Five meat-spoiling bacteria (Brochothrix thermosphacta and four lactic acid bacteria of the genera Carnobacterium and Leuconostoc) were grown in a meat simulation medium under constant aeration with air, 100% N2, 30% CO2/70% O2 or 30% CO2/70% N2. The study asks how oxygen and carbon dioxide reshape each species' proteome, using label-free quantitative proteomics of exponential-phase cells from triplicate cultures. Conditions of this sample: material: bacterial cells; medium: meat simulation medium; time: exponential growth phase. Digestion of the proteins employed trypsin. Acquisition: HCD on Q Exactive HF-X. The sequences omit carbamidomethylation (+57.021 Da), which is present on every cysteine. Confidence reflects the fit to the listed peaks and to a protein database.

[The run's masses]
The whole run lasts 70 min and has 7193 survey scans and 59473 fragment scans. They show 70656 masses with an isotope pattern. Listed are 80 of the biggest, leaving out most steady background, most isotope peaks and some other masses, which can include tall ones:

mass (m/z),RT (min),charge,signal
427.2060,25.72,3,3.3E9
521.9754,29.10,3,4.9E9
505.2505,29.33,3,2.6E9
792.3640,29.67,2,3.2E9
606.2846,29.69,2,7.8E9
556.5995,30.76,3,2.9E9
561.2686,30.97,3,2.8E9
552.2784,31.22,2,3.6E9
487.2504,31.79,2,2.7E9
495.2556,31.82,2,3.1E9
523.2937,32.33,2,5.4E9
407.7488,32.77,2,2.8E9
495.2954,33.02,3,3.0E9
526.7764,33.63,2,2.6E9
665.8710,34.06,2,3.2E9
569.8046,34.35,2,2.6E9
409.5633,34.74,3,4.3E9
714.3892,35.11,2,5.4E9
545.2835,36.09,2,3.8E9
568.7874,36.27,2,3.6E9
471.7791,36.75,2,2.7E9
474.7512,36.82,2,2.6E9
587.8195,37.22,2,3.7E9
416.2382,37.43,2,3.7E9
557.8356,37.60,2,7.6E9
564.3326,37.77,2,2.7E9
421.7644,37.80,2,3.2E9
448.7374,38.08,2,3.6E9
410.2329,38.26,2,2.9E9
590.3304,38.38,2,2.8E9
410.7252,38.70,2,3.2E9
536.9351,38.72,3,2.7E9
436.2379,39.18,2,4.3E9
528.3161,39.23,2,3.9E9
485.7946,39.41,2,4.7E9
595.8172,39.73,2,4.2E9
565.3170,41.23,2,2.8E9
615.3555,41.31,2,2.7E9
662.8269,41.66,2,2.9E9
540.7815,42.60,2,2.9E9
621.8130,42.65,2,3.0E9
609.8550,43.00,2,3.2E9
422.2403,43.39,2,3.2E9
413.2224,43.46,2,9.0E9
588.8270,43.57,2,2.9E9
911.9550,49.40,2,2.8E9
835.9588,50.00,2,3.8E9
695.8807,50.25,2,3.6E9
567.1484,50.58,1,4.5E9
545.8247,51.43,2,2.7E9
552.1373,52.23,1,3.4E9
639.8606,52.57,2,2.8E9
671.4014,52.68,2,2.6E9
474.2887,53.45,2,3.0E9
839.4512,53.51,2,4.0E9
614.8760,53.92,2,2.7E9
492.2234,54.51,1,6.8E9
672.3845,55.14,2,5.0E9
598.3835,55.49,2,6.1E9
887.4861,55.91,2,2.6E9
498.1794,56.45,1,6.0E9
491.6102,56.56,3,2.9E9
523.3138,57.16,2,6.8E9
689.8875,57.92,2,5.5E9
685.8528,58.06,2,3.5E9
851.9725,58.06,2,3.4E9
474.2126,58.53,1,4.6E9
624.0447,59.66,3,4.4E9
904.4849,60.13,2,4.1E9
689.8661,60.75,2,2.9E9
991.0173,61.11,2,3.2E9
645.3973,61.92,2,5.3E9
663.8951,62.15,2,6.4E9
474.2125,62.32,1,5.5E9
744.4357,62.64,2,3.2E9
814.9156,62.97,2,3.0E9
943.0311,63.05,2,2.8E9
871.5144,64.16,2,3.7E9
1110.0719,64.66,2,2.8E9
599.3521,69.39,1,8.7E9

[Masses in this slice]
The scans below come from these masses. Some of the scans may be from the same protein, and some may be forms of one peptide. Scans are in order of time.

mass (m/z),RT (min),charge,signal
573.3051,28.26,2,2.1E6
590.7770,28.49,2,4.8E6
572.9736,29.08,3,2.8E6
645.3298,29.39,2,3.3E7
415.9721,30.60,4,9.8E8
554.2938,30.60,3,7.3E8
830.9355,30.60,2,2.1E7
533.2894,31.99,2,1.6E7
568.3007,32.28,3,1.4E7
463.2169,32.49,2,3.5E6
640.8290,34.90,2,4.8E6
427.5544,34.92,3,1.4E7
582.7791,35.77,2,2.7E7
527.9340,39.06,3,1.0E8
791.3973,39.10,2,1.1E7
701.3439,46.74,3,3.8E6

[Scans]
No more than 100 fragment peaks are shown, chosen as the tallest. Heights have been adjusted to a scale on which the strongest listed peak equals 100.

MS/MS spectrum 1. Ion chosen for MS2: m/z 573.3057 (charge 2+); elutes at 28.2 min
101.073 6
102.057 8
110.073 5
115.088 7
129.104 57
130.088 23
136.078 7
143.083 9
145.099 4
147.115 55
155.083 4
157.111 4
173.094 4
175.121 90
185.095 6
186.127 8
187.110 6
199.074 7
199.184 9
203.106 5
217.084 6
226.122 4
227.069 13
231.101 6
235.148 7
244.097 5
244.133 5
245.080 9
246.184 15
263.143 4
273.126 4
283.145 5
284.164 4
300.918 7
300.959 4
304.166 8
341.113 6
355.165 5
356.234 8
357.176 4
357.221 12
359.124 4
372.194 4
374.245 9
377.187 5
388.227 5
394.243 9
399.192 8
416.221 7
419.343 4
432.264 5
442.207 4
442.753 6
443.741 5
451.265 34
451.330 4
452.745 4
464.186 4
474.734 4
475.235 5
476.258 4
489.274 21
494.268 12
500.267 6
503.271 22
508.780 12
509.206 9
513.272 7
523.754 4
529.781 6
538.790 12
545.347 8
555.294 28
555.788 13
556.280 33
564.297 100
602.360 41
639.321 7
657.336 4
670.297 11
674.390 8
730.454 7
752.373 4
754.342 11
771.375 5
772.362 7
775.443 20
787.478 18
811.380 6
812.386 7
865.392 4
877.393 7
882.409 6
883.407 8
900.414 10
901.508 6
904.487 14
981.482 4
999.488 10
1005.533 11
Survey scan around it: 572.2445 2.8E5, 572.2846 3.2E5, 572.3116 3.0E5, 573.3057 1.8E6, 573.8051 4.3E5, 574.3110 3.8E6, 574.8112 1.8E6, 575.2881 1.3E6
Assignments:
564.297 → p-H2O²⁺
129.104 → y_1-H2O
147.115 → y_1
602.360 → y_5
451.265 → y_8²⁺
130.088 → y_1-NH3
489.274 → y_4
787.478 → y_7
246.184 → y_2
227.069 → b_2-H2O
508.780 → y_9²⁺
357.221 → y_3-NH3
754.342 → b_7-H2O
900.414 → b_8
999.488 → b_9
245.080 → b_2
374.245 → y_3
394.243 → y_7²⁺
356.234 → y_3-H2O
102.057 → a_1
186.127 → int. GK
772.362 → b_7
639.321 → b_6-H2O
730.454 → y_6
442.753 → y_8-NH3²⁺
341.113 → b_3-H2O
101.073 → imm(Q)
217.084 → a_2
500.267 → y_9-NH3²⁺
882.409 → b_8-H2O
244.097 → int. DQ
981.482 → b_9-H2O
359.124 → b_3
657.336 → b_6
Suggested sequence: EDNGKLDQVK
Match confidence: 90%
Other possibilities: none in contention
Protein: CsbD family protein (CKN69_06385, A0A2R8A3H7)

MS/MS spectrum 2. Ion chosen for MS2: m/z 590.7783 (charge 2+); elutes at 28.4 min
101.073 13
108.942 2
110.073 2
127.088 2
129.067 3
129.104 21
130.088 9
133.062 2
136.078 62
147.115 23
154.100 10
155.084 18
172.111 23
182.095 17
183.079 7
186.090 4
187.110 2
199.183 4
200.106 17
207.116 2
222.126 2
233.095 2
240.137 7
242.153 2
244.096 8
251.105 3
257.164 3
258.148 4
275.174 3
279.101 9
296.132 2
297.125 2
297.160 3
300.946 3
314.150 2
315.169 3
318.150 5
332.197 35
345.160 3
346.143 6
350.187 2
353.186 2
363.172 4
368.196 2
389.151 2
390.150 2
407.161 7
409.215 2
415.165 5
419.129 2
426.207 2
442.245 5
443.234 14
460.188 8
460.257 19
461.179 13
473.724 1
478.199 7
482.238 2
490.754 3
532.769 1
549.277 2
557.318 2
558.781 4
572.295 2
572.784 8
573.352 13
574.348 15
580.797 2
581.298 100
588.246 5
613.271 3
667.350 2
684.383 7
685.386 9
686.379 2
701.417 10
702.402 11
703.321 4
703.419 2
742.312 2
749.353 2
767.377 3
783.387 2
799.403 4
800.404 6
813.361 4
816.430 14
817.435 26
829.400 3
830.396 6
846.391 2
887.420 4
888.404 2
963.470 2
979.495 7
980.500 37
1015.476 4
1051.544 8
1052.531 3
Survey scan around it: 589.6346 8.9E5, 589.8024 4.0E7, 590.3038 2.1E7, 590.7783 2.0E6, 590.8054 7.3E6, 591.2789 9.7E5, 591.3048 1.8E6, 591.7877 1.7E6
Assignments:
147.115 → y_1
129.104 → y_1-H2O
101.073 → imm(Q)
130.088 → y_1-NH3
240.137 → b_2
813.361 → y_7
613.271 → y_5
409.215 → y_3
368.196 → b_3
222.126 → b_2-H2O
350.187 → b_3-H2O
749.353 → y_7-CH4SO
742.312 → y_6
Suggested sequence: (pyro)-QKQAEGM(ox)FDK
Match confidence: 90%
Other possibilities: none in contention
Protein: CsbD family protein (CKN69_06385, A0A2R8A3H7)
Probable second peptide in the scan: QAYDQIQGQK, charge 2, m/z 589.80; its peaks: b_2 200.106, y_2 275.174, y_3 332.197, b_3 363.172, y_4 460.257, b_4 478.199, y_7 816.430, y_8 979.495

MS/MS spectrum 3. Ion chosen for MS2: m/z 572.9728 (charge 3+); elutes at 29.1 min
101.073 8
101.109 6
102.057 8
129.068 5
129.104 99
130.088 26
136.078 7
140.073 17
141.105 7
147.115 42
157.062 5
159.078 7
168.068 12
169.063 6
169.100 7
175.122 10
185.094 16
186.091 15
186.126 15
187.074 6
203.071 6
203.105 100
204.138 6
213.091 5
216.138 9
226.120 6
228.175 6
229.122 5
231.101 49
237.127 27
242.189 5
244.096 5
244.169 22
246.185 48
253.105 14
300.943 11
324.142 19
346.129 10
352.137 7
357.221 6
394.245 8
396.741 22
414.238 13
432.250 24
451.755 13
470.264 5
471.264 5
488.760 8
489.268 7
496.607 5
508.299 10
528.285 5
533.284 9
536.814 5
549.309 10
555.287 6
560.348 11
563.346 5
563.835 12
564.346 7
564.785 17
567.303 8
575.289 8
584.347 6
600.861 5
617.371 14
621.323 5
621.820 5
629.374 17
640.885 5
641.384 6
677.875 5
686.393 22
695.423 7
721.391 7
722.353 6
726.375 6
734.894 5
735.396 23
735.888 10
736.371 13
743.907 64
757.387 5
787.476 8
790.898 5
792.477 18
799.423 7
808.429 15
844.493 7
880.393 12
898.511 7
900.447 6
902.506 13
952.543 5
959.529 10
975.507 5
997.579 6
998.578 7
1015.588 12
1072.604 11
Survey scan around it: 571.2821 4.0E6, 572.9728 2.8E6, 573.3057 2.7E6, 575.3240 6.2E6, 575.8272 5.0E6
Assignments: none made
Suggested sequence: no peptide assigned

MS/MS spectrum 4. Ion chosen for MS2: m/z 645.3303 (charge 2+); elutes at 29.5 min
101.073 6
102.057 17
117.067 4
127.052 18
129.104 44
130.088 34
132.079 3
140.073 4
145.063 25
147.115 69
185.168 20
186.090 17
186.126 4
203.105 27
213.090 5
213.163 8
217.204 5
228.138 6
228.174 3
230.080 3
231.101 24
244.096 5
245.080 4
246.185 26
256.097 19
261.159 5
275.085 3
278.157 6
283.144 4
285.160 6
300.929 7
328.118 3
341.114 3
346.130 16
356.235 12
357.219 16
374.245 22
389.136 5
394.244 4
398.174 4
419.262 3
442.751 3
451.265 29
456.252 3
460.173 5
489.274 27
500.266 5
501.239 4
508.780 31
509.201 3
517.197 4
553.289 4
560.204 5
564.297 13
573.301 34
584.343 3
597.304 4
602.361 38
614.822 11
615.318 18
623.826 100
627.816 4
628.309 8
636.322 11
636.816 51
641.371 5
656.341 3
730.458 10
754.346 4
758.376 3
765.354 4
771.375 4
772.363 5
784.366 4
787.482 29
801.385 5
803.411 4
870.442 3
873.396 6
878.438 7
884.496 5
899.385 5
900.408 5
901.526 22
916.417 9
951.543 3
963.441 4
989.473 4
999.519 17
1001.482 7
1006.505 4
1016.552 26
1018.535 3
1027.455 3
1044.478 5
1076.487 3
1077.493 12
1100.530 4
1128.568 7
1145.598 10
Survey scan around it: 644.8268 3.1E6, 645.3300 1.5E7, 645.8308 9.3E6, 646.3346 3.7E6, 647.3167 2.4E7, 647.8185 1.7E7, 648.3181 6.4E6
Against scan 1, the neutral mass is about 144.05 Da heavier. Recurring here: scan 1's y_3, y_4, y_5, y_6, y_7, y_7²⁺, y_8²⁺ and y_9²⁺. Moved by the same mass: that scan's b_2 to 389.136 (b_3 here), b_6 to 801.385 (b_7 here), b_7 to 916.417 (b_8 here), b_8 to 1044.478 (b_9 here).
Assignments:
147.115 → y_1
636.816 → p-NH3²⁺
129.104 → y_1-H2O
602.361 → y_5
130.088 → y_1-NH3
573.301 → y_10²⁺
508.780 → y_9²⁺
451.265 → y_8²⁺
787.482 → y_7
489.274 → y_4
1016.552 → y_9
246.185 → y_2
145.063 → b_1
901.526 → y_8
374.245 → y_3
256.097 → b_2-H2O
999.519 → y_9-NH3
102.057 → imm(E)
357.219 → y_3-NH3
564.297 → y_10-H2O²⁺
356.235 → y_3-H2O
636.322 → p-H2O²⁺
730.458 → y_6
1145.598 → y_10
916.417 → b_8
1128.568 → y_10-NH3
101.073 → imm(Q)
228.138 → int. QV
884.496 → y_8-NH3
899.385 → b_8-NH3
1044.478 → b_9
560.204 → b_5
244.096 → int. DQ
389.136 → b_3
500.266 → y_9-NH3²⁺
801.385 → b_7
186.126 → int. GK
784.366 → b_7-NH3
245.080 → int. ED
394.244 → y_7²⁺
117.067 → a_1
456.252 → int. LDQV
228.174 → y_2-H2O
442.751 → y_8-NH3²⁺
1027.455 → b_9-NH3
230.080 → int. DN
584.343 → y_5-H2O
Suggested sequence: (carb)-TEDNGKLDQVK
Match confidence: 90%
Other possibilities: none in contention
Protein: CsbD family protein (CKN69_06385, A0A2R8A3H7)

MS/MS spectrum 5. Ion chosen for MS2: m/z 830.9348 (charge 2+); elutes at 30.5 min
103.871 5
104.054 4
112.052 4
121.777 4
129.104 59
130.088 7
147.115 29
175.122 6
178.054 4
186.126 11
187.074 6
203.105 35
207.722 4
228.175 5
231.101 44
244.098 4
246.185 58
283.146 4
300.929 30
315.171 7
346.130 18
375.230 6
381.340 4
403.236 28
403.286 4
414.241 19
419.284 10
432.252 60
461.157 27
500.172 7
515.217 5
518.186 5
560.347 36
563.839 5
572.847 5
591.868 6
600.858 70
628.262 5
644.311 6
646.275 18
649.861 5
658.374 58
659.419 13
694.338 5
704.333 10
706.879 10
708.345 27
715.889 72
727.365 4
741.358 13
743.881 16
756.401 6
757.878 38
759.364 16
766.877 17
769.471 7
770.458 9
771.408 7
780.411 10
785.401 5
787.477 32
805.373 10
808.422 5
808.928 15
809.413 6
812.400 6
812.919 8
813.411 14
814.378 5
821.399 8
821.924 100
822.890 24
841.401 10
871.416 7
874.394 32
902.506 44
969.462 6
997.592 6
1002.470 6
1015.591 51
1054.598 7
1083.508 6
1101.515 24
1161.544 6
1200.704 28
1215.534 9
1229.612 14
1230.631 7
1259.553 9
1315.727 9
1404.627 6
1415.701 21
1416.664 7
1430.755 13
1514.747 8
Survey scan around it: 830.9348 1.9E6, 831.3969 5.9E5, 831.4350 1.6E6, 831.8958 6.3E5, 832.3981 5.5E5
Against scan 1, the neutral mass is about 515.26 Da heavier. Shared peaks include scan 1's y_1 and y_2. Shifted by that mass: that scan's b_3 to 874.394 (b_8 here), b_8 to 1415.701 (b_13 here), b_9 to 1514.747 (b_14 here).
Assignments:
821.924 → p-H2O²⁺
715.889 → y_13²⁺
600.858 → y_11²⁺
432.252 → y_4
129.104 → y_1-H2O
246.185 → y_2
658.374 → y_12²⁺
1015.591 → y_9
231.101 → b_2
902.506 → y_8
757.878 → b_14²⁺
560.347 → y_5
203.105 → a_2
874.394 → b_8
787.477 → y_7
147.115 → y_1
1200.704 → y_11
461.157 → b_4
708.345 → b_13²⁺
1101.515 → b_10
1415.701 → b_13
414.241 → y_4-H2O
346.130 → b_3
646.275 → b_6
759.364 → b_7
1229.612 → b_11
659.419 → y_6
741.358 → b_7-H2O
1430.755 → y_13
186.126 → int. GK
706.879 → y_13-H2O²⁺
780.411 → y_14²⁺
770.458 → y_7-NH3
1315.727 → y_12
1514.747 → b_14
500.172 → b_5-H2O
130.088 → y_1-NH3
315.171 → int. KGE
771.408 → y_14-H2O²⁺
769.471 → y_7-H2O
187.074 → int. GE
997.592 → y_9-H2O
375.230 → y_3
1083.508 → b_10-H2O
628.262 → b_6-H2O
563.839 → y_10-NH3²⁺
518.186 → b_5
228.175 → y_2-H2O
649.861 → y_12-NH3²⁺
244.098 → int. DQ
Suggested sequence: TEDN(deam)GKLDQVKGEVK
Match confidence: 99%
Other possibilities: none in contention
Protein: CsbD family protein (CKN69_06385, A0A2R8A3H7)

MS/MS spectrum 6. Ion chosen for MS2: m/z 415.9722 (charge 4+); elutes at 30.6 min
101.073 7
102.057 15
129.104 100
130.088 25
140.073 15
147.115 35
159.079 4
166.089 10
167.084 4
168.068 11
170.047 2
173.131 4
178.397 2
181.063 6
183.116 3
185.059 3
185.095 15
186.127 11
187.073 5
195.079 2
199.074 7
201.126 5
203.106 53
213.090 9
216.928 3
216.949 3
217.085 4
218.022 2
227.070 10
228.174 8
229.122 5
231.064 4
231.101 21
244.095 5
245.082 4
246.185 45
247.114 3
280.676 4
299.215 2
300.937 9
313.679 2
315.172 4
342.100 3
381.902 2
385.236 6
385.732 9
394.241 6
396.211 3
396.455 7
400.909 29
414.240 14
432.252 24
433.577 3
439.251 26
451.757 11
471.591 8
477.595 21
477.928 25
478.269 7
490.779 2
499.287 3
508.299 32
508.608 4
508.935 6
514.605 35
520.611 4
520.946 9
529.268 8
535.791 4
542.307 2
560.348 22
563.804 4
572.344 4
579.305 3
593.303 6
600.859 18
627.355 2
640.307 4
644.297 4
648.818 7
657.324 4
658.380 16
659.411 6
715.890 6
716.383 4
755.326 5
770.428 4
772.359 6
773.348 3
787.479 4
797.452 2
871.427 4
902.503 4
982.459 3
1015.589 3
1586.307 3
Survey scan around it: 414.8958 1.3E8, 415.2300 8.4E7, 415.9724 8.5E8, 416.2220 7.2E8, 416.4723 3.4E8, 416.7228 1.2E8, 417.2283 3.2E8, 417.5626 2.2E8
Same neutral mass as scan 5, in a different charge state and at about the same time. The peaks in common include that scan's y_5, y_6, y_7, y_8, y_9, y_11²⁺, y_12²⁺ and y_13²⁺.
Assignments:
129.104 → y_1-H2O
203.106 → a_2
246.185 → y_2
147.115 → y_1
508.299 → y_9²⁺
400.909 → y_11³⁺
439.251 → y_12³⁺
477.928 → y_13³⁺ iso1
130.088 → y_1-NH3
432.252 → y_4
560.348 → y_5
477.595 → y_13³⁺
231.101 → b_2
600.859 → y_11²⁺
658.380 → y_12²⁺
102.057 → imm(E)
414.240 → y_4-H2O
451.757 → y_8²⁺
186.127 → int. GK
227.070 → int. ED-H2O
213.090 → b_2-H2O
385.732 → y_7-NH3²⁺
228.174 → y_2-H2O
101.073 → imm(Q)
385.236 → y_7-H2O²⁺
659.411 → y_6
394.241 → y_7²⁺
715.890 → y_13²⁺
187.073 → int. GE
244.095 → int. DQ
229.122 → int. LD
201.126 → int. LD-CO
217.085 → int. ED-CO
315.172 → int. KGE
520.611 → y_14³⁺
159.079 → int. GE-CO
572.344 → y_10²⁺
280.676 → y_5²⁺
231.064 → int. DN(deam)
787.479 → y_7
902.503 → y_8
245.082 → int. ED
1015.589 → y_9
381.902 → y_10³⁺
Suggested sequence: TEDN(deam)GKLDQVKGEVK
Match confidence: 98%
Other possibilities: none in contention
Protein: CsbD family protein (CKN69_06385, A0A2R8A3H7)

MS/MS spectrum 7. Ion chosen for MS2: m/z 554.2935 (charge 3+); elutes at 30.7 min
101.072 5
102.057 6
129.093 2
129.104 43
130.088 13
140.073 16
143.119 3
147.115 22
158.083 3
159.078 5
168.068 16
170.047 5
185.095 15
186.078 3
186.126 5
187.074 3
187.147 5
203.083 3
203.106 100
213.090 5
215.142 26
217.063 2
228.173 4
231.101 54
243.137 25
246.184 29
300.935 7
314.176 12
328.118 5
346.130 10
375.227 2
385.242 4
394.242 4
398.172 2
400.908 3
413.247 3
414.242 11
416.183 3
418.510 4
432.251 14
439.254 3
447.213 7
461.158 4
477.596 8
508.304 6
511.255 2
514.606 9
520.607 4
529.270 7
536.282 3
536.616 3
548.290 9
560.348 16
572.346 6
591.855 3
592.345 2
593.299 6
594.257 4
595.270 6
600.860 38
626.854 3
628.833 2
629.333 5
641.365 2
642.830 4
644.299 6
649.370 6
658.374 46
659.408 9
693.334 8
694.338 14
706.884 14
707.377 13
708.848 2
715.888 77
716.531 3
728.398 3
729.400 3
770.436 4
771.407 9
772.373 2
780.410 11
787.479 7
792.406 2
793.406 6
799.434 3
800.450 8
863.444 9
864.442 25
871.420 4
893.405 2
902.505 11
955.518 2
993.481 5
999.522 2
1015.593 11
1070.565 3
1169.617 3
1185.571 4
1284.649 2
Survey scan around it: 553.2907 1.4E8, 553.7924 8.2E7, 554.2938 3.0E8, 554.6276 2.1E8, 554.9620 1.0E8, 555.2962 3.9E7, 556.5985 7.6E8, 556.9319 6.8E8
Same neutral mass as scan 6, in a different charge state and at about the same time. Recurring here: scan 6's y_9²⁺, y_10²⁺, y_11²⁺, y_12²⁺, y_12³⁺, y_13²⁺, y_13³⁺ and y_14³⁺.
Assignments:
203.106 → a_2
715.888 → y_13²⁺
231.101 → b_2
658.374 → y_12²⁺
129.104 → y_1-H2O
600.860 → y_11²⁺
246.184 → y_2
147.115 → y_1
560.348 → y_5
432.251 → y_4
706.884 → y_13-H2O²⁺
130.088 → y_1-NH3
707.377 → y_13-NH3²⁺
902.505 → y_8
414.242 → y_4-H2O
1015.593 → y_9
780.410 → y_14²⁺
346.130 → b_3
771.407 → y_14-H2O²⁺
548.290 → p-H2O³⁺
477.596 → y_13³⁺
787.479 → y_7
649.370 → y_12-H2O²⁺
572.346 → y_10²⁺
102.057 → imm(E)
508.304 → y_9²⁺
186.126 → int. GK
159.078 → int. GE-CO
101.072 → imm(Q)
213.090 → b_2-H2O
328.118 → b_3-H2O
394.242 → y_7²⁺
228.173 → y_2-H2O
461.158 → b_4
520.607 → y_14³⁺
187.074 → int. GE
591.855 → y_11-H2O²⁺
439.254 → y_12³⁺
416.183 → int. DN(deam)GK
375.227 → y_3
592.345 → y_11-NH3²⁺
Suggested sequence: TEDN(deam)GKLDQVKGEVK
Match confidence: 99%
Other possibilities: none in contention
Protein: CsbD family protein (CKN69_06385, A0A2R8A3H7)

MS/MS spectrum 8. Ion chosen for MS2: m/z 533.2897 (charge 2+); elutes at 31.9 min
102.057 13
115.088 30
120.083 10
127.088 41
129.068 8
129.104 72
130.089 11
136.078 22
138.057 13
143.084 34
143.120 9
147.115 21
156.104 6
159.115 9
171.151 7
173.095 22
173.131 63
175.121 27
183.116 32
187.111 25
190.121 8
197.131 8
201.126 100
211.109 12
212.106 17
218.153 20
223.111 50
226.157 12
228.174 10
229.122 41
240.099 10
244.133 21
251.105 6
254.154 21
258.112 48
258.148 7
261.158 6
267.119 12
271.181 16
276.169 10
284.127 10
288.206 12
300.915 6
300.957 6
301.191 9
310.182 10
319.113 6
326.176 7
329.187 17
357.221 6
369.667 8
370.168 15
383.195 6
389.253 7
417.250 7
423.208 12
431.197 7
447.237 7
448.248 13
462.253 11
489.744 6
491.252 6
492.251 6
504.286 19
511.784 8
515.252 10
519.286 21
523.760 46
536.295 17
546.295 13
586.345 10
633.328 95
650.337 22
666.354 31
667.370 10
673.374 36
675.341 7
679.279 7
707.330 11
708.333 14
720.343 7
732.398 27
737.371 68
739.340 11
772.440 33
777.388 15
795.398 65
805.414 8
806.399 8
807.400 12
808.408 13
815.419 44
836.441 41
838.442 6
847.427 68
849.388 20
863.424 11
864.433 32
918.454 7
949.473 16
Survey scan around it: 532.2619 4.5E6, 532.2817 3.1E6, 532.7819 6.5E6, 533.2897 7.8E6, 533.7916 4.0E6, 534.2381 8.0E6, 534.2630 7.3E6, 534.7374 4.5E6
Assignments:
201.126 → y_2-NH3
129.104 → y_1-H2O
795.398 → y_7
143.084 → b_1
666.354 → y_6
115.088 → a_1
519.286 → y_5
147.115 → y_1
254.154 → b_2-NH3
218.153 → y_2
329.187 → y_3-H2O
271.181 → b_2
777.388 → y_7-H2O
102.057 → imm(E)
448.248 → y_4
130.089 → y_1-NH3
462.253 → y_8²⁺
120.083 → imm(F)
383.195 → b_3-NH3
Suggested sequence: (carb)-VKEFATEAK
Match confidence: 90%
Other possibilities: none in contention
Protein: CsbD family protein (CKN69_06385, A0A2R8A3H7)

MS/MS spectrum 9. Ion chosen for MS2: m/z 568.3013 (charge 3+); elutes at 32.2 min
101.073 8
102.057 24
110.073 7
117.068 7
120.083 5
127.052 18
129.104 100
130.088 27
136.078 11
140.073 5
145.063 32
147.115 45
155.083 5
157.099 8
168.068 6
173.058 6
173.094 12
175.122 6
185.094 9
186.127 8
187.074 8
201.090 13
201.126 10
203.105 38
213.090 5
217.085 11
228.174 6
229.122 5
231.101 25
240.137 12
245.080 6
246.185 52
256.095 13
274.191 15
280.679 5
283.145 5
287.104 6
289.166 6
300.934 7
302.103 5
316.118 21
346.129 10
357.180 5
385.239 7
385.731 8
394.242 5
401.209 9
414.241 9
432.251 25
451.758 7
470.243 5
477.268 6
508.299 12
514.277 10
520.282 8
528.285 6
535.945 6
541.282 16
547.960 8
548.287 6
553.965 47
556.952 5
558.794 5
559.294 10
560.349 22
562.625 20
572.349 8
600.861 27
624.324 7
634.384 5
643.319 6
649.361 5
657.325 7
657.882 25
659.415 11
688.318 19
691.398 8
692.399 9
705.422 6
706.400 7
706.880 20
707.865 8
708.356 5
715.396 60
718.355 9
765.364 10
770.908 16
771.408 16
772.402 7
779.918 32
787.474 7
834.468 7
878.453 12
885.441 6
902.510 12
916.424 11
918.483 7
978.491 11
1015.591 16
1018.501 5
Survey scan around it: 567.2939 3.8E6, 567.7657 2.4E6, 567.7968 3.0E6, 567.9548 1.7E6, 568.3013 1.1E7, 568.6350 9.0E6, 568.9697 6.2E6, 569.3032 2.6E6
Against scan 4, the neutral mass is about 413.24 Da heavier. Recurring here: that scan's b_1, b_8, y_1 and y_2. Shifted by that mass, divided by the ion's charge: that scan's y_3 to 787.474 (y_7 here), y_4 to 902.510 (y_8 here), y_5 to 1015.591 (y_9 here), y_7²⁺ to 600.861 (y_11²⁺ here), y_8²⁺ to 657.882 (y_12²⁺ here).
Assignments:
129.104 → y_1-H2O
715.396 → y_13²⁺
246.185 → y_2
147.115 → y_1
779.918 → y_14²⁺
145.063 → b_1
130.088 → y_1-NH3
600.861 → y_11²⁺
432.251 → y_4
657.882 → y_12²⁺
102.057 → imm(E)
560.349 → y_5
706.880 → y_13-NH3²⁺
562.625 → p-NH3³⁺
771.408 → y_14-NH3²⁺
770.908 → y_14-H2O²⁺
1015.591 → y_9
256.095 → b_2-H2O
508.299 → y_9²⁺
902.510 → y_8
659.415 → y_6
916.424 → b_8
217.085 → int. ED-CO
201.126 → int. LD-CO
414.241 → y_4-H2O
101.073 → imm(Q)
186.127 → int. GK
572.349 → y_10²⁺
385.731 → y_7-NH3²⁺
187.074 → int. GE
520.282 → y_14³⁺
117.068 → a_1
787.474 → y_7
385.239 → y_7-H2O²⁺
451.758 → y_8²⁺
477.268 → y_13³⁺
245.080 → int. ED
228.174 → y_2-H2O
287.104 → int. DNG
394.242 → y_7²⁺
649.361 → y_12-NH3²⁺
229.122 → int. LD
280.679 → y_5²⁺
357.180 → int. LDQ
Suggested sequence: (carb)-TEDNGKLDQVKGEVK
Match confidence: 90%
Other possibilities: none in contention
Protein: CsbD family protein (CKN69_06385, A0A2R8A3H7)

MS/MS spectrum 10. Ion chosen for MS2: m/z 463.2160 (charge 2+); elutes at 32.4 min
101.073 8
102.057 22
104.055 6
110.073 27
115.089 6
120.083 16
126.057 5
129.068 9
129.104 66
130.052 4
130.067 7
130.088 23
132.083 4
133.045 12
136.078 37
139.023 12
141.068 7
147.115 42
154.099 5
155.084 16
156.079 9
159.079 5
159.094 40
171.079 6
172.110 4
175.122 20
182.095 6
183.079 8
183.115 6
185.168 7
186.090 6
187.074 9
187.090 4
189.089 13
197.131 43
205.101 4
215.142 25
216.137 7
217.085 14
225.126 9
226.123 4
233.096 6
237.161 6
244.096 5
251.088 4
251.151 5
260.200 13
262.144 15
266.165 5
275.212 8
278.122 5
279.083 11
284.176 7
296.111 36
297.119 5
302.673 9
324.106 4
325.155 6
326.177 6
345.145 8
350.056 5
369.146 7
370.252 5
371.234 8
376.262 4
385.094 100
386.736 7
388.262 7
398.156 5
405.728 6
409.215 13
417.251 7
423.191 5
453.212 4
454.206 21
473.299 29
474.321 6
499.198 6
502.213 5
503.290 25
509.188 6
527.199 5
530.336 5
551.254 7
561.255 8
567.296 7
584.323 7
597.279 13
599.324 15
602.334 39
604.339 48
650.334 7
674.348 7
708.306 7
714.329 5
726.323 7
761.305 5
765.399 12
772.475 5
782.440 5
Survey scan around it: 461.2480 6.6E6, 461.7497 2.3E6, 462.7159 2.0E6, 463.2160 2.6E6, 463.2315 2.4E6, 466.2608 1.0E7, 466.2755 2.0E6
Assignments:
129.104 → y_1-H2O
147.115 → y_1
130.088 → y_1-NH3
102.057 → imm(E)
454.206 → p-H2O²⁺
120.083 → imm(F)
262.144 → y_2
409.215 → y_3
597.279 → y_5
101.073 → a_1
183.079 → b_2-NH3
726.323 → y_6
708.306 → y_6-H2O
369.146 → b_4-NH3
182.095 → b_2-H2O
104.055 → imm(M)
761.305 → b_7-H2O
172.110 → a_2
Suggested sequence: QAEGMFDK
Match confidence: 99%
Other possibilities: none in contention
Protein: CsbD family protein (CKN69_06385, A0A2R8A3H7)

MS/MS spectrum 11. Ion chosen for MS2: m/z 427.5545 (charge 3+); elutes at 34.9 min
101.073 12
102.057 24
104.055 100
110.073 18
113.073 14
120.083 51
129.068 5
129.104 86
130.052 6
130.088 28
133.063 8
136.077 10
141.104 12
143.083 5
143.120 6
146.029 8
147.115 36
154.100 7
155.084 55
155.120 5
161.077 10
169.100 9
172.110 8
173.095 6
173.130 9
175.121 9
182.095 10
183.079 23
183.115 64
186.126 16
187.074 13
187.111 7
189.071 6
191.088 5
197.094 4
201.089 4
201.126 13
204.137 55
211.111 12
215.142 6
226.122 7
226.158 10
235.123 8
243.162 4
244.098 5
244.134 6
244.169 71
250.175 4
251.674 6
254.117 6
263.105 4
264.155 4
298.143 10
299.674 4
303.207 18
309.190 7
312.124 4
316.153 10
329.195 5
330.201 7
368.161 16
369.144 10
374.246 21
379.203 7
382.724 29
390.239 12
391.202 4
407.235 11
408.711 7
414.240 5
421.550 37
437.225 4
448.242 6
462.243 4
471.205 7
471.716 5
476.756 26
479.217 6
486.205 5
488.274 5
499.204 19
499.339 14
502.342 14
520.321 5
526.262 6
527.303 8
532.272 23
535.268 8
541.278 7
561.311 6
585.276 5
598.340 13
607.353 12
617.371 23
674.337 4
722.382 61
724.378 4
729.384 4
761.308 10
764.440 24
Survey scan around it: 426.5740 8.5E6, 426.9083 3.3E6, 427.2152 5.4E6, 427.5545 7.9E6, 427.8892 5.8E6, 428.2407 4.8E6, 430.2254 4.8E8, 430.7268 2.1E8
Against scan 10, this peptide measures about 355.22 Da heavier. The peaks in common include scan 10's y_1. Moved by the same mass: that scan's y_2 to 617.371 (y_6 here), y_3 to 764.440 (y_7 here).
Assignments:
104.055 → imm(M)
129.104 → y_1-H2O
204.137 → y_2
120.083 → imm(F)
421.550 → p-H2O³⁺
147.115 → y_1
382.724 → y_7²⁺
130.088 → y_1-NH3
476.756 → y_9²⁺
764.440 → y_7
102.057 → imm(E)
617.371 → y_6
183.079 → b_2-NH3
532.272 → y_10-H2O²⁺
374.246 → y_4
499.204 → b_5-H2O
303.207 → y_3
368.161 → b_4-H2O
186.126 → y_2-H2O
502.342 → y_5
187.074 → int. EG
101.073 → a_1
761.308 → b_7-H2O
161.077 → int. GM-CO
369.144 → b_4-NH3
182.095 → b_2-H2O
172.110 → a_2
309.190 → y_6²⁺
187.111 → y_2-NH3
541.278 → y_10²⁺
251.674 → y_5²⁺
448.242 → y_8²⁺
173.095 → int. AE-CO
244.134 → int. DK
189.071 → int. GM
414.240 → int. DKAV
312.124 → b_3-NH3
391.202 → int. FDK
263.105 → int. FD
243.162 → y_5-NH3²⁺
201.089 → int. AE
462.243 → int. FDKA
Suggested sequence: QAEGMFDKAVGK
Match confidence: 99%
Other possibilities: none in contention
Protein: CsbD family protein (CKN69_06385, A0A2R8A3H7)

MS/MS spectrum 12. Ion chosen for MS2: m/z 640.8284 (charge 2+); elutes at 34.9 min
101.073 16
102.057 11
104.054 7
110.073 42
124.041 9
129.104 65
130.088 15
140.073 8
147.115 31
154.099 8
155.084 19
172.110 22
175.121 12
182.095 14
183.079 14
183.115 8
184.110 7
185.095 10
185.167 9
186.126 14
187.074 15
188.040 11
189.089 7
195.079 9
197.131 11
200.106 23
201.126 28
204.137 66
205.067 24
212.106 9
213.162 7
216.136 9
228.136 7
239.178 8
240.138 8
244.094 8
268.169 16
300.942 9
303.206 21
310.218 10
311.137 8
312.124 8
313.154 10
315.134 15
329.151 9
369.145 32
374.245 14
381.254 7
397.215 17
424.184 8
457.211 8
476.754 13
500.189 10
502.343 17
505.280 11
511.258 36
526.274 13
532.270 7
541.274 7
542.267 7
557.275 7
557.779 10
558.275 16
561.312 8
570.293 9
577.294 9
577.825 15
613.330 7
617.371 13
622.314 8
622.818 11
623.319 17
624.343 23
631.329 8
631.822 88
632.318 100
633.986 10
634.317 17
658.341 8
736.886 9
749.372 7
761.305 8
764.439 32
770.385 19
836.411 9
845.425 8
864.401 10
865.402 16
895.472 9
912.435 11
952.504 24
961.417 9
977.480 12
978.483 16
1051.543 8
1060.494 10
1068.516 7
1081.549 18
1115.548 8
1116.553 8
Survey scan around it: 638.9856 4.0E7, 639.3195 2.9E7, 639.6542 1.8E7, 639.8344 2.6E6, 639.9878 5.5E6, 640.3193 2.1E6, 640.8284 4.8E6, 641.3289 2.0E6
Same neutral mass as scan 11, at another charge and at about the same time. The peaks in common include scan 11's y_2, y_3, y_4, y_5, y_6, y_7, y_9²⁺ and y_10²⁺.
Assignments:
632.318 → p-NH3²⁺
631.822 → p-H2O²⁺
204.137 → y_2
129.104 → y_1-H2O
764.439 → y_7
369.145 → b_4-NH3
147.115 → y_1
952.504 → y_9
200.106 → b_2
172.110 → a_2
303.206 → y_3
1081.549 → y_10
502.343 → y_5
101.073 → a_1
130.088 → y_1-NH3
187.074 → int. EG
186.126 → y_2-H2O
374.245 → y_4
183.079 → b_2-NH3
182.095 → b_2-H2O
476.754 → y_9²⁺
617.371 → y_6
102.057 → imm(E)
500.189 → b_5-NH3
1060.494 → b_10-NH3
895.472 → y_8
329.151 → b_3
961.417 → b_9-NH3
311.137 → b_3-H2O
761.305 → b_7-H2O
312.124 → b_3-NH3
532.270 → y_10-H2O²⁺
541.274 → y_10²⁺
104.054 → imm(M)
228.136 → int. AVG
Suggested sequence: QAEGMFDKAVGK
Match confidence: 99%
Other possibilities: none in contention
Protein: CsbD family protein (CKN69_06385, A0A2R8A3H7)

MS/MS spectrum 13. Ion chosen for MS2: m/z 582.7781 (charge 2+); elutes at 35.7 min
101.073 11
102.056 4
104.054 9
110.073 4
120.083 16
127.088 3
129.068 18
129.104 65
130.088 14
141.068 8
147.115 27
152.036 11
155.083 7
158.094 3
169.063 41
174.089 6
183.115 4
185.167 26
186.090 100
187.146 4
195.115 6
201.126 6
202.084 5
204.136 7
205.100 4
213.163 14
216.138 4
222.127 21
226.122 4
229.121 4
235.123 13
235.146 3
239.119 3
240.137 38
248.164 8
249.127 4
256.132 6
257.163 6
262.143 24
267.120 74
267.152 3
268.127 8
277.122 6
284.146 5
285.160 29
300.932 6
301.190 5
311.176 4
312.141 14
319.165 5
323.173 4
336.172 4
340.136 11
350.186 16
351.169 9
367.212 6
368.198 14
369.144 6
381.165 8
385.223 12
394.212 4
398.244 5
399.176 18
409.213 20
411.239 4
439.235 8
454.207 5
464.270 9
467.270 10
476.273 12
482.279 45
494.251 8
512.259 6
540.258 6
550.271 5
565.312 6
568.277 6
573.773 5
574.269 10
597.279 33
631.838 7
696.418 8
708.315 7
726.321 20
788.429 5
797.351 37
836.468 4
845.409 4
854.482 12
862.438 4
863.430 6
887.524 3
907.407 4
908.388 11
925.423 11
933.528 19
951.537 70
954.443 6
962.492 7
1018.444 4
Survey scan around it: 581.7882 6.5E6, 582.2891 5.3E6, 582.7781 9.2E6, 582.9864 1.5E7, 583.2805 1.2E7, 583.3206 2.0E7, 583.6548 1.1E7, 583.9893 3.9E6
Against scan 2, this peptide measures about 16.00 Da lighter. The peaks in common include that scan's b_2, b_3, y_1 and y_3. Moved by the same mass: that scan's y_5 to 597.279, y_6 to 726.321.
Assignments:
129.104 → y_1-H2O
240.137 → b_2
597.279 → y_5
147.115 → y_1
262.143 → y_2
222.127 → b_2-H2O
726.321 → y_6
409.213 → y_3
350.186 → b_3-H2O
120.083 → imm(F)
130.088 → y_1-NH3
368.198 → b_3
908.388 → y_8-NH3
101.073 → imm(Q)
925.423 → y_8
574.269 → p-NH3²⁺
351.169 → b_3-NH3
104.054 → imm(M)
439.235 → b_4
708.315 → y_6-H2O
568.277 → b_5
540.258 → y_4
454.207 → y_8-H2O²⁺
550.271 → b_5-H2O
573.773 → p-H2O²⁺
102.056 → imm(E)
411.239 → a_4
907.407 → y_8-H2O
1018.444 → b_9
Suggested sequence: (pyro)-QKQAEGMFDK
Match confidence: 99%
Other possibilities: none in contention
Protein: CsbD family protein (CKN69_06385, A0A2R8A3H7)

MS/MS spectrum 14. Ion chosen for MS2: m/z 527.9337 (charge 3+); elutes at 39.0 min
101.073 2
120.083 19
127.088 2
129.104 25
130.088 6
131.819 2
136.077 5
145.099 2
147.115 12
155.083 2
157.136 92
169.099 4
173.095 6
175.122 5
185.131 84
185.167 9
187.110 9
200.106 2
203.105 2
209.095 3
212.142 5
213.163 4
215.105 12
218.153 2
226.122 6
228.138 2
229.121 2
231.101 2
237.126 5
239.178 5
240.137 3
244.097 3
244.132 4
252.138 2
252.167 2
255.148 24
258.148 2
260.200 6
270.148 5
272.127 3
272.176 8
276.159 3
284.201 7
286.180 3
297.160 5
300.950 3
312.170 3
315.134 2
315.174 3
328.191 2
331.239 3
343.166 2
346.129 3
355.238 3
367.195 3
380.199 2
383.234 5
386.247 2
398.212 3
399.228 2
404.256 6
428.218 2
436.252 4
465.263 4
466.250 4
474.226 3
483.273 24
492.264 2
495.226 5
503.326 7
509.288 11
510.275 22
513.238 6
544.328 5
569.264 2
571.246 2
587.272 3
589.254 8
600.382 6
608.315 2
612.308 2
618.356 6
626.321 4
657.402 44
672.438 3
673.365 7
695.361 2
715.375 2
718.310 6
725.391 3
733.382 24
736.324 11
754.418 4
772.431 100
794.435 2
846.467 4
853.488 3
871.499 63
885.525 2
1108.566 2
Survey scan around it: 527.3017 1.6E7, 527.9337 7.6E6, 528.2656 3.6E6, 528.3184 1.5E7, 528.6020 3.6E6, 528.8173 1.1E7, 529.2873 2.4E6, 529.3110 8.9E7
Assignments:
129.104 → y_1-H2O
733.382 → y_6
120.083 → imm(F)
147.115 → y_1
736.324 → b_6
589.254 → b_5
503.326 → y_4
618.356 → y_5
718.310 → b_6-H2O
173.095 → b_3²⁺
404.256 → y_3
130.088 → y_1-NH3
226.122 → b_2-H2O
846.467 → y_7
244.132 → b_2
276.159 → y_2
474.226 → b_4
367.195 → y_6²⁺
252.167 → y_4²⁺
258.148 → y_2-H2O
571.246 → b_5-H2O
1108.566 → y_9
715.375 → y_6-H2O
386.247 → y_3-H2O
Suggested sequence: DKTEDFIDDVKEK
Match confidence: 99%
Other possibilities: none in contention
Protein: CsbD family protein (CKN69_06385, A0A2R8A3H7)
Probable second peptide in the scan: ALVDGAPTAIK, charge 2, m/z 528.32; its peaks: b_2 185.131, y_2 260.200, b_3 284.201, y_3 331.239, b_4 399.228, y_6 600.382, y_7 657.402, b_8 725.391, y_8 772.431, y_9 871.499

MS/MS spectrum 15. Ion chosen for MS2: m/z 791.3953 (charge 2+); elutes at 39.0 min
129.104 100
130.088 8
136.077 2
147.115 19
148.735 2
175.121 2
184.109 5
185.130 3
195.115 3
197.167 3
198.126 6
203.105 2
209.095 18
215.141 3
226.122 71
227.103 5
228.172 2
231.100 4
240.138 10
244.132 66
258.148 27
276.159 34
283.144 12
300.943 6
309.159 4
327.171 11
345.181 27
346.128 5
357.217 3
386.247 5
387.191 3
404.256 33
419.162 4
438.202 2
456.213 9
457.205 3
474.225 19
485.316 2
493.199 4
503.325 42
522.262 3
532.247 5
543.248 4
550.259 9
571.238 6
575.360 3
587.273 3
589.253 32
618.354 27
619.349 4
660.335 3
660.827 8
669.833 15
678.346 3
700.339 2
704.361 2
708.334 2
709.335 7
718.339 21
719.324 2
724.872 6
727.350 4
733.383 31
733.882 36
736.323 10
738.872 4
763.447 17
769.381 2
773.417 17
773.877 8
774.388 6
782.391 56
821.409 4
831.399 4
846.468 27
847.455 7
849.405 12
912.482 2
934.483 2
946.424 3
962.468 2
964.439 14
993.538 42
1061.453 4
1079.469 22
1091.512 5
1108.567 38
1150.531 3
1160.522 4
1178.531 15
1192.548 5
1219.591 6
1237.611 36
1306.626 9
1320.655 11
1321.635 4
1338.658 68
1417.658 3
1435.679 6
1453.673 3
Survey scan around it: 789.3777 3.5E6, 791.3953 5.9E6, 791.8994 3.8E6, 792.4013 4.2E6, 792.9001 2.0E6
The same neutral mass as scan 14, in a different charge state and at about the same time. The peaks in common include that scan's y_1, y_2, y_3, y_4, y_5, y_6, y_7 and y_9.
Assignments:
129.104 → y_1-H2O
226.122 → b_2-H2O
1338.658 → y_11
244.132 → b_2
782.391 → p-H2O²⁺
503.325 → y_4
993.538 → y_8
1108.567 → y_9
733.882 → y_12²⁺
1237.611 → y_10
276.159 → y_2
404.256 → y_3
589.253 → b_5
733.383 → y_6
618.354 → y_5
846.468 → y_7
258.148 → y_2-H2O
345.181 → b_3
1079.469 → b_9
718.339 → b_12²⁺
147.115 → y_1
474.225 → b_4
1178.531 → b_10
669.833 → y_11²⁺
964.439 → b_8
849.405 → b_7
327.171 → b_3-H2O
1320.655 → y_11-H2O
736.323 → b_6
456.213 → b_4-H2O
1306.626 → b_11
660.827 → y_11-H2O²⁺
130.088 → y_1-NH3
709.335 → b_12-H2O²⁺
571.238 → b_5-H2O
724.872 → y_12-H2O²⁺
1435.679 → b_12
1219.591 → y_10-H2O
386.247 → y_3-H2O
346.128 → int. TED
227.103 → b_2-NH3
1321.635 → y_11-NH3
1160.522 → b_10-H2O
831.399 → b_7-H2O
493.199 → int. TEDF
231.100 → int. TE
1061.453 → b_9-H2O
821.409 → a_7
1417.658 → b_12-H2O
357.217 → int. VKE
946.424 → b_8-H2O
228.172 → int. VK
708.334 → a_6
485.316 → y_4-H2O
203.105 → int. TE-CO
Suggested sequence: DKTEDFIDDVKEK
Match confidence: 99%
Other possibilities: none in contention
Protein: CsbD family protein (CKN69_06385, A0A2R8A3H7)

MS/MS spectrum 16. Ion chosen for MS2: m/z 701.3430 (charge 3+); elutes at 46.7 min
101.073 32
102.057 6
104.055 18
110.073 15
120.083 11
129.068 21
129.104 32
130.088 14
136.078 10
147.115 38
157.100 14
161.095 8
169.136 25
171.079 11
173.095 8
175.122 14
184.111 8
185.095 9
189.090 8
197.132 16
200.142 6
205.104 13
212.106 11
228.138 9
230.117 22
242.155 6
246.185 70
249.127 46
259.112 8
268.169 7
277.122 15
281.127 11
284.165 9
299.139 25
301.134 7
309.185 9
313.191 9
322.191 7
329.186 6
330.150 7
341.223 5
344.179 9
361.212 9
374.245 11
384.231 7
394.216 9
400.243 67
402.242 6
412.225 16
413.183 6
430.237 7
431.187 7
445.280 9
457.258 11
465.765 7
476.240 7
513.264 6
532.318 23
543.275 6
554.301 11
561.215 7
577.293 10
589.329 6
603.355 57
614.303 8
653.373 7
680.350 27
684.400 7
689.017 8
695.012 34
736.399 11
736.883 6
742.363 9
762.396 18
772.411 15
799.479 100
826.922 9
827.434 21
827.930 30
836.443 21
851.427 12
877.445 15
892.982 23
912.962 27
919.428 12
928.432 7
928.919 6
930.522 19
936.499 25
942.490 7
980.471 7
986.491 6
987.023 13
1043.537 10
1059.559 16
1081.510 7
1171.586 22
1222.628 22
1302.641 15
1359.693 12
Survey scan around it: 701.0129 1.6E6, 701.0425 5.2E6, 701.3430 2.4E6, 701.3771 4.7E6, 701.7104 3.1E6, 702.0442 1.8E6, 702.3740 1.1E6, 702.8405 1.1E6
Assignments:
246.185 → y_2
249.127 → a_2
147.115 → y_1
695.012 → p-H2O³⁺
129.104 → y_1-H2O
912.962 → y_16²⁺
762.396 → y_13²⁺
277.122 → b_2
877.445 → y_15²⁺
130.088 → y_1-NH3
919.428 → b_16-H2O²⁺
851.427 → y_7
120.083 → imm(F)
736.399 → y_6
361.212 → y_3
826.922 → y_14²⁺
259.112 → b_2-H2O
980.471 → y_8
330.150 → b_3-H2O
1081.510 → y_9
928.432 → b_16²⁺
430.237 → int. TEAK
476.240 → y_4
589.329 → y_5
102.057 → a_1
329.186 → int. EAK
986.491 → y_17²⁺
Suggested sequence: EFATEAKDKTEDFIDDVK picked at isotope +1
Match confidence: 90%
Other possibilities: none in contention
Protein: CsbD family protein (CKN69_06385, A0A2R8A3H7)

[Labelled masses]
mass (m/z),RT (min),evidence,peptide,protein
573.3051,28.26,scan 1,EDNGKLDQVK,CsbD family protein (A0A2R8A3H7)
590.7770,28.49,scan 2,(pyro)-QKQAEGM(ox)FDK,CsbD family protein (A0A2R8A3H7)
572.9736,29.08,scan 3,unlabelled,-
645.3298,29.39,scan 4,(carb)-TEDNGKLDQVK,CsbD family protein (A0A2R8A3H7)
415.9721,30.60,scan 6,TEDN(deam)GKLDQVKGEVK,CsbD family protein (A0A2R8A3H7)
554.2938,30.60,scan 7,TEDN(deam)GKLDQVKGEVK,CsbD family protein (A0A2R8A3H7)
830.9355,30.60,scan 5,TEDN(deam)GKLDQVKGEVK,CsbD family protein (A0A2R8A3H7)
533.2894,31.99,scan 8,(carb)-VKEFATEAK,CsbD family protein (A0A2R8A3H7)
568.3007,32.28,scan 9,(carb)-TEDNGKLDQVKGEVK,CsbD family protein (A0A2R8A3H7)
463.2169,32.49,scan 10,QAEGMFDK,CsbD family protein (A0A2R8A3H7)
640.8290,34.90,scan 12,QAEGMFDKAVGK,CsbD family protein (A0A2R8A3H7)
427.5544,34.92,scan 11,QAEGMFDKAVGK,CsbD family protein (A0A2R8A3H7)
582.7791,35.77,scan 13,(pyro)-QKQAEGMFDK,CsbD family protein (A0A2R8A3H7)
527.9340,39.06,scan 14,DKTEDFIDDVKEK,CsbD family protein (A0A2R8A3H7)
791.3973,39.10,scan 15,DKTEDFIDDVKEK,CsbD family protein (A0A2R8A3H7)
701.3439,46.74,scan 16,EFATEAKDKTEDFIDDVK picked at isotope +1,CsbD family protein (A0A2R8A3H7)

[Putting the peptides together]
- Scans 1, 2, 4, 5, 6, 7, 8, 9, 10, 11, 12, 13, 14, 15 and 16: 9 peptides of CsbD family protein (CKN69_06385, A0A2R8A3H7). These scans cover residues 2-16 and 27-62 of its 63 residues.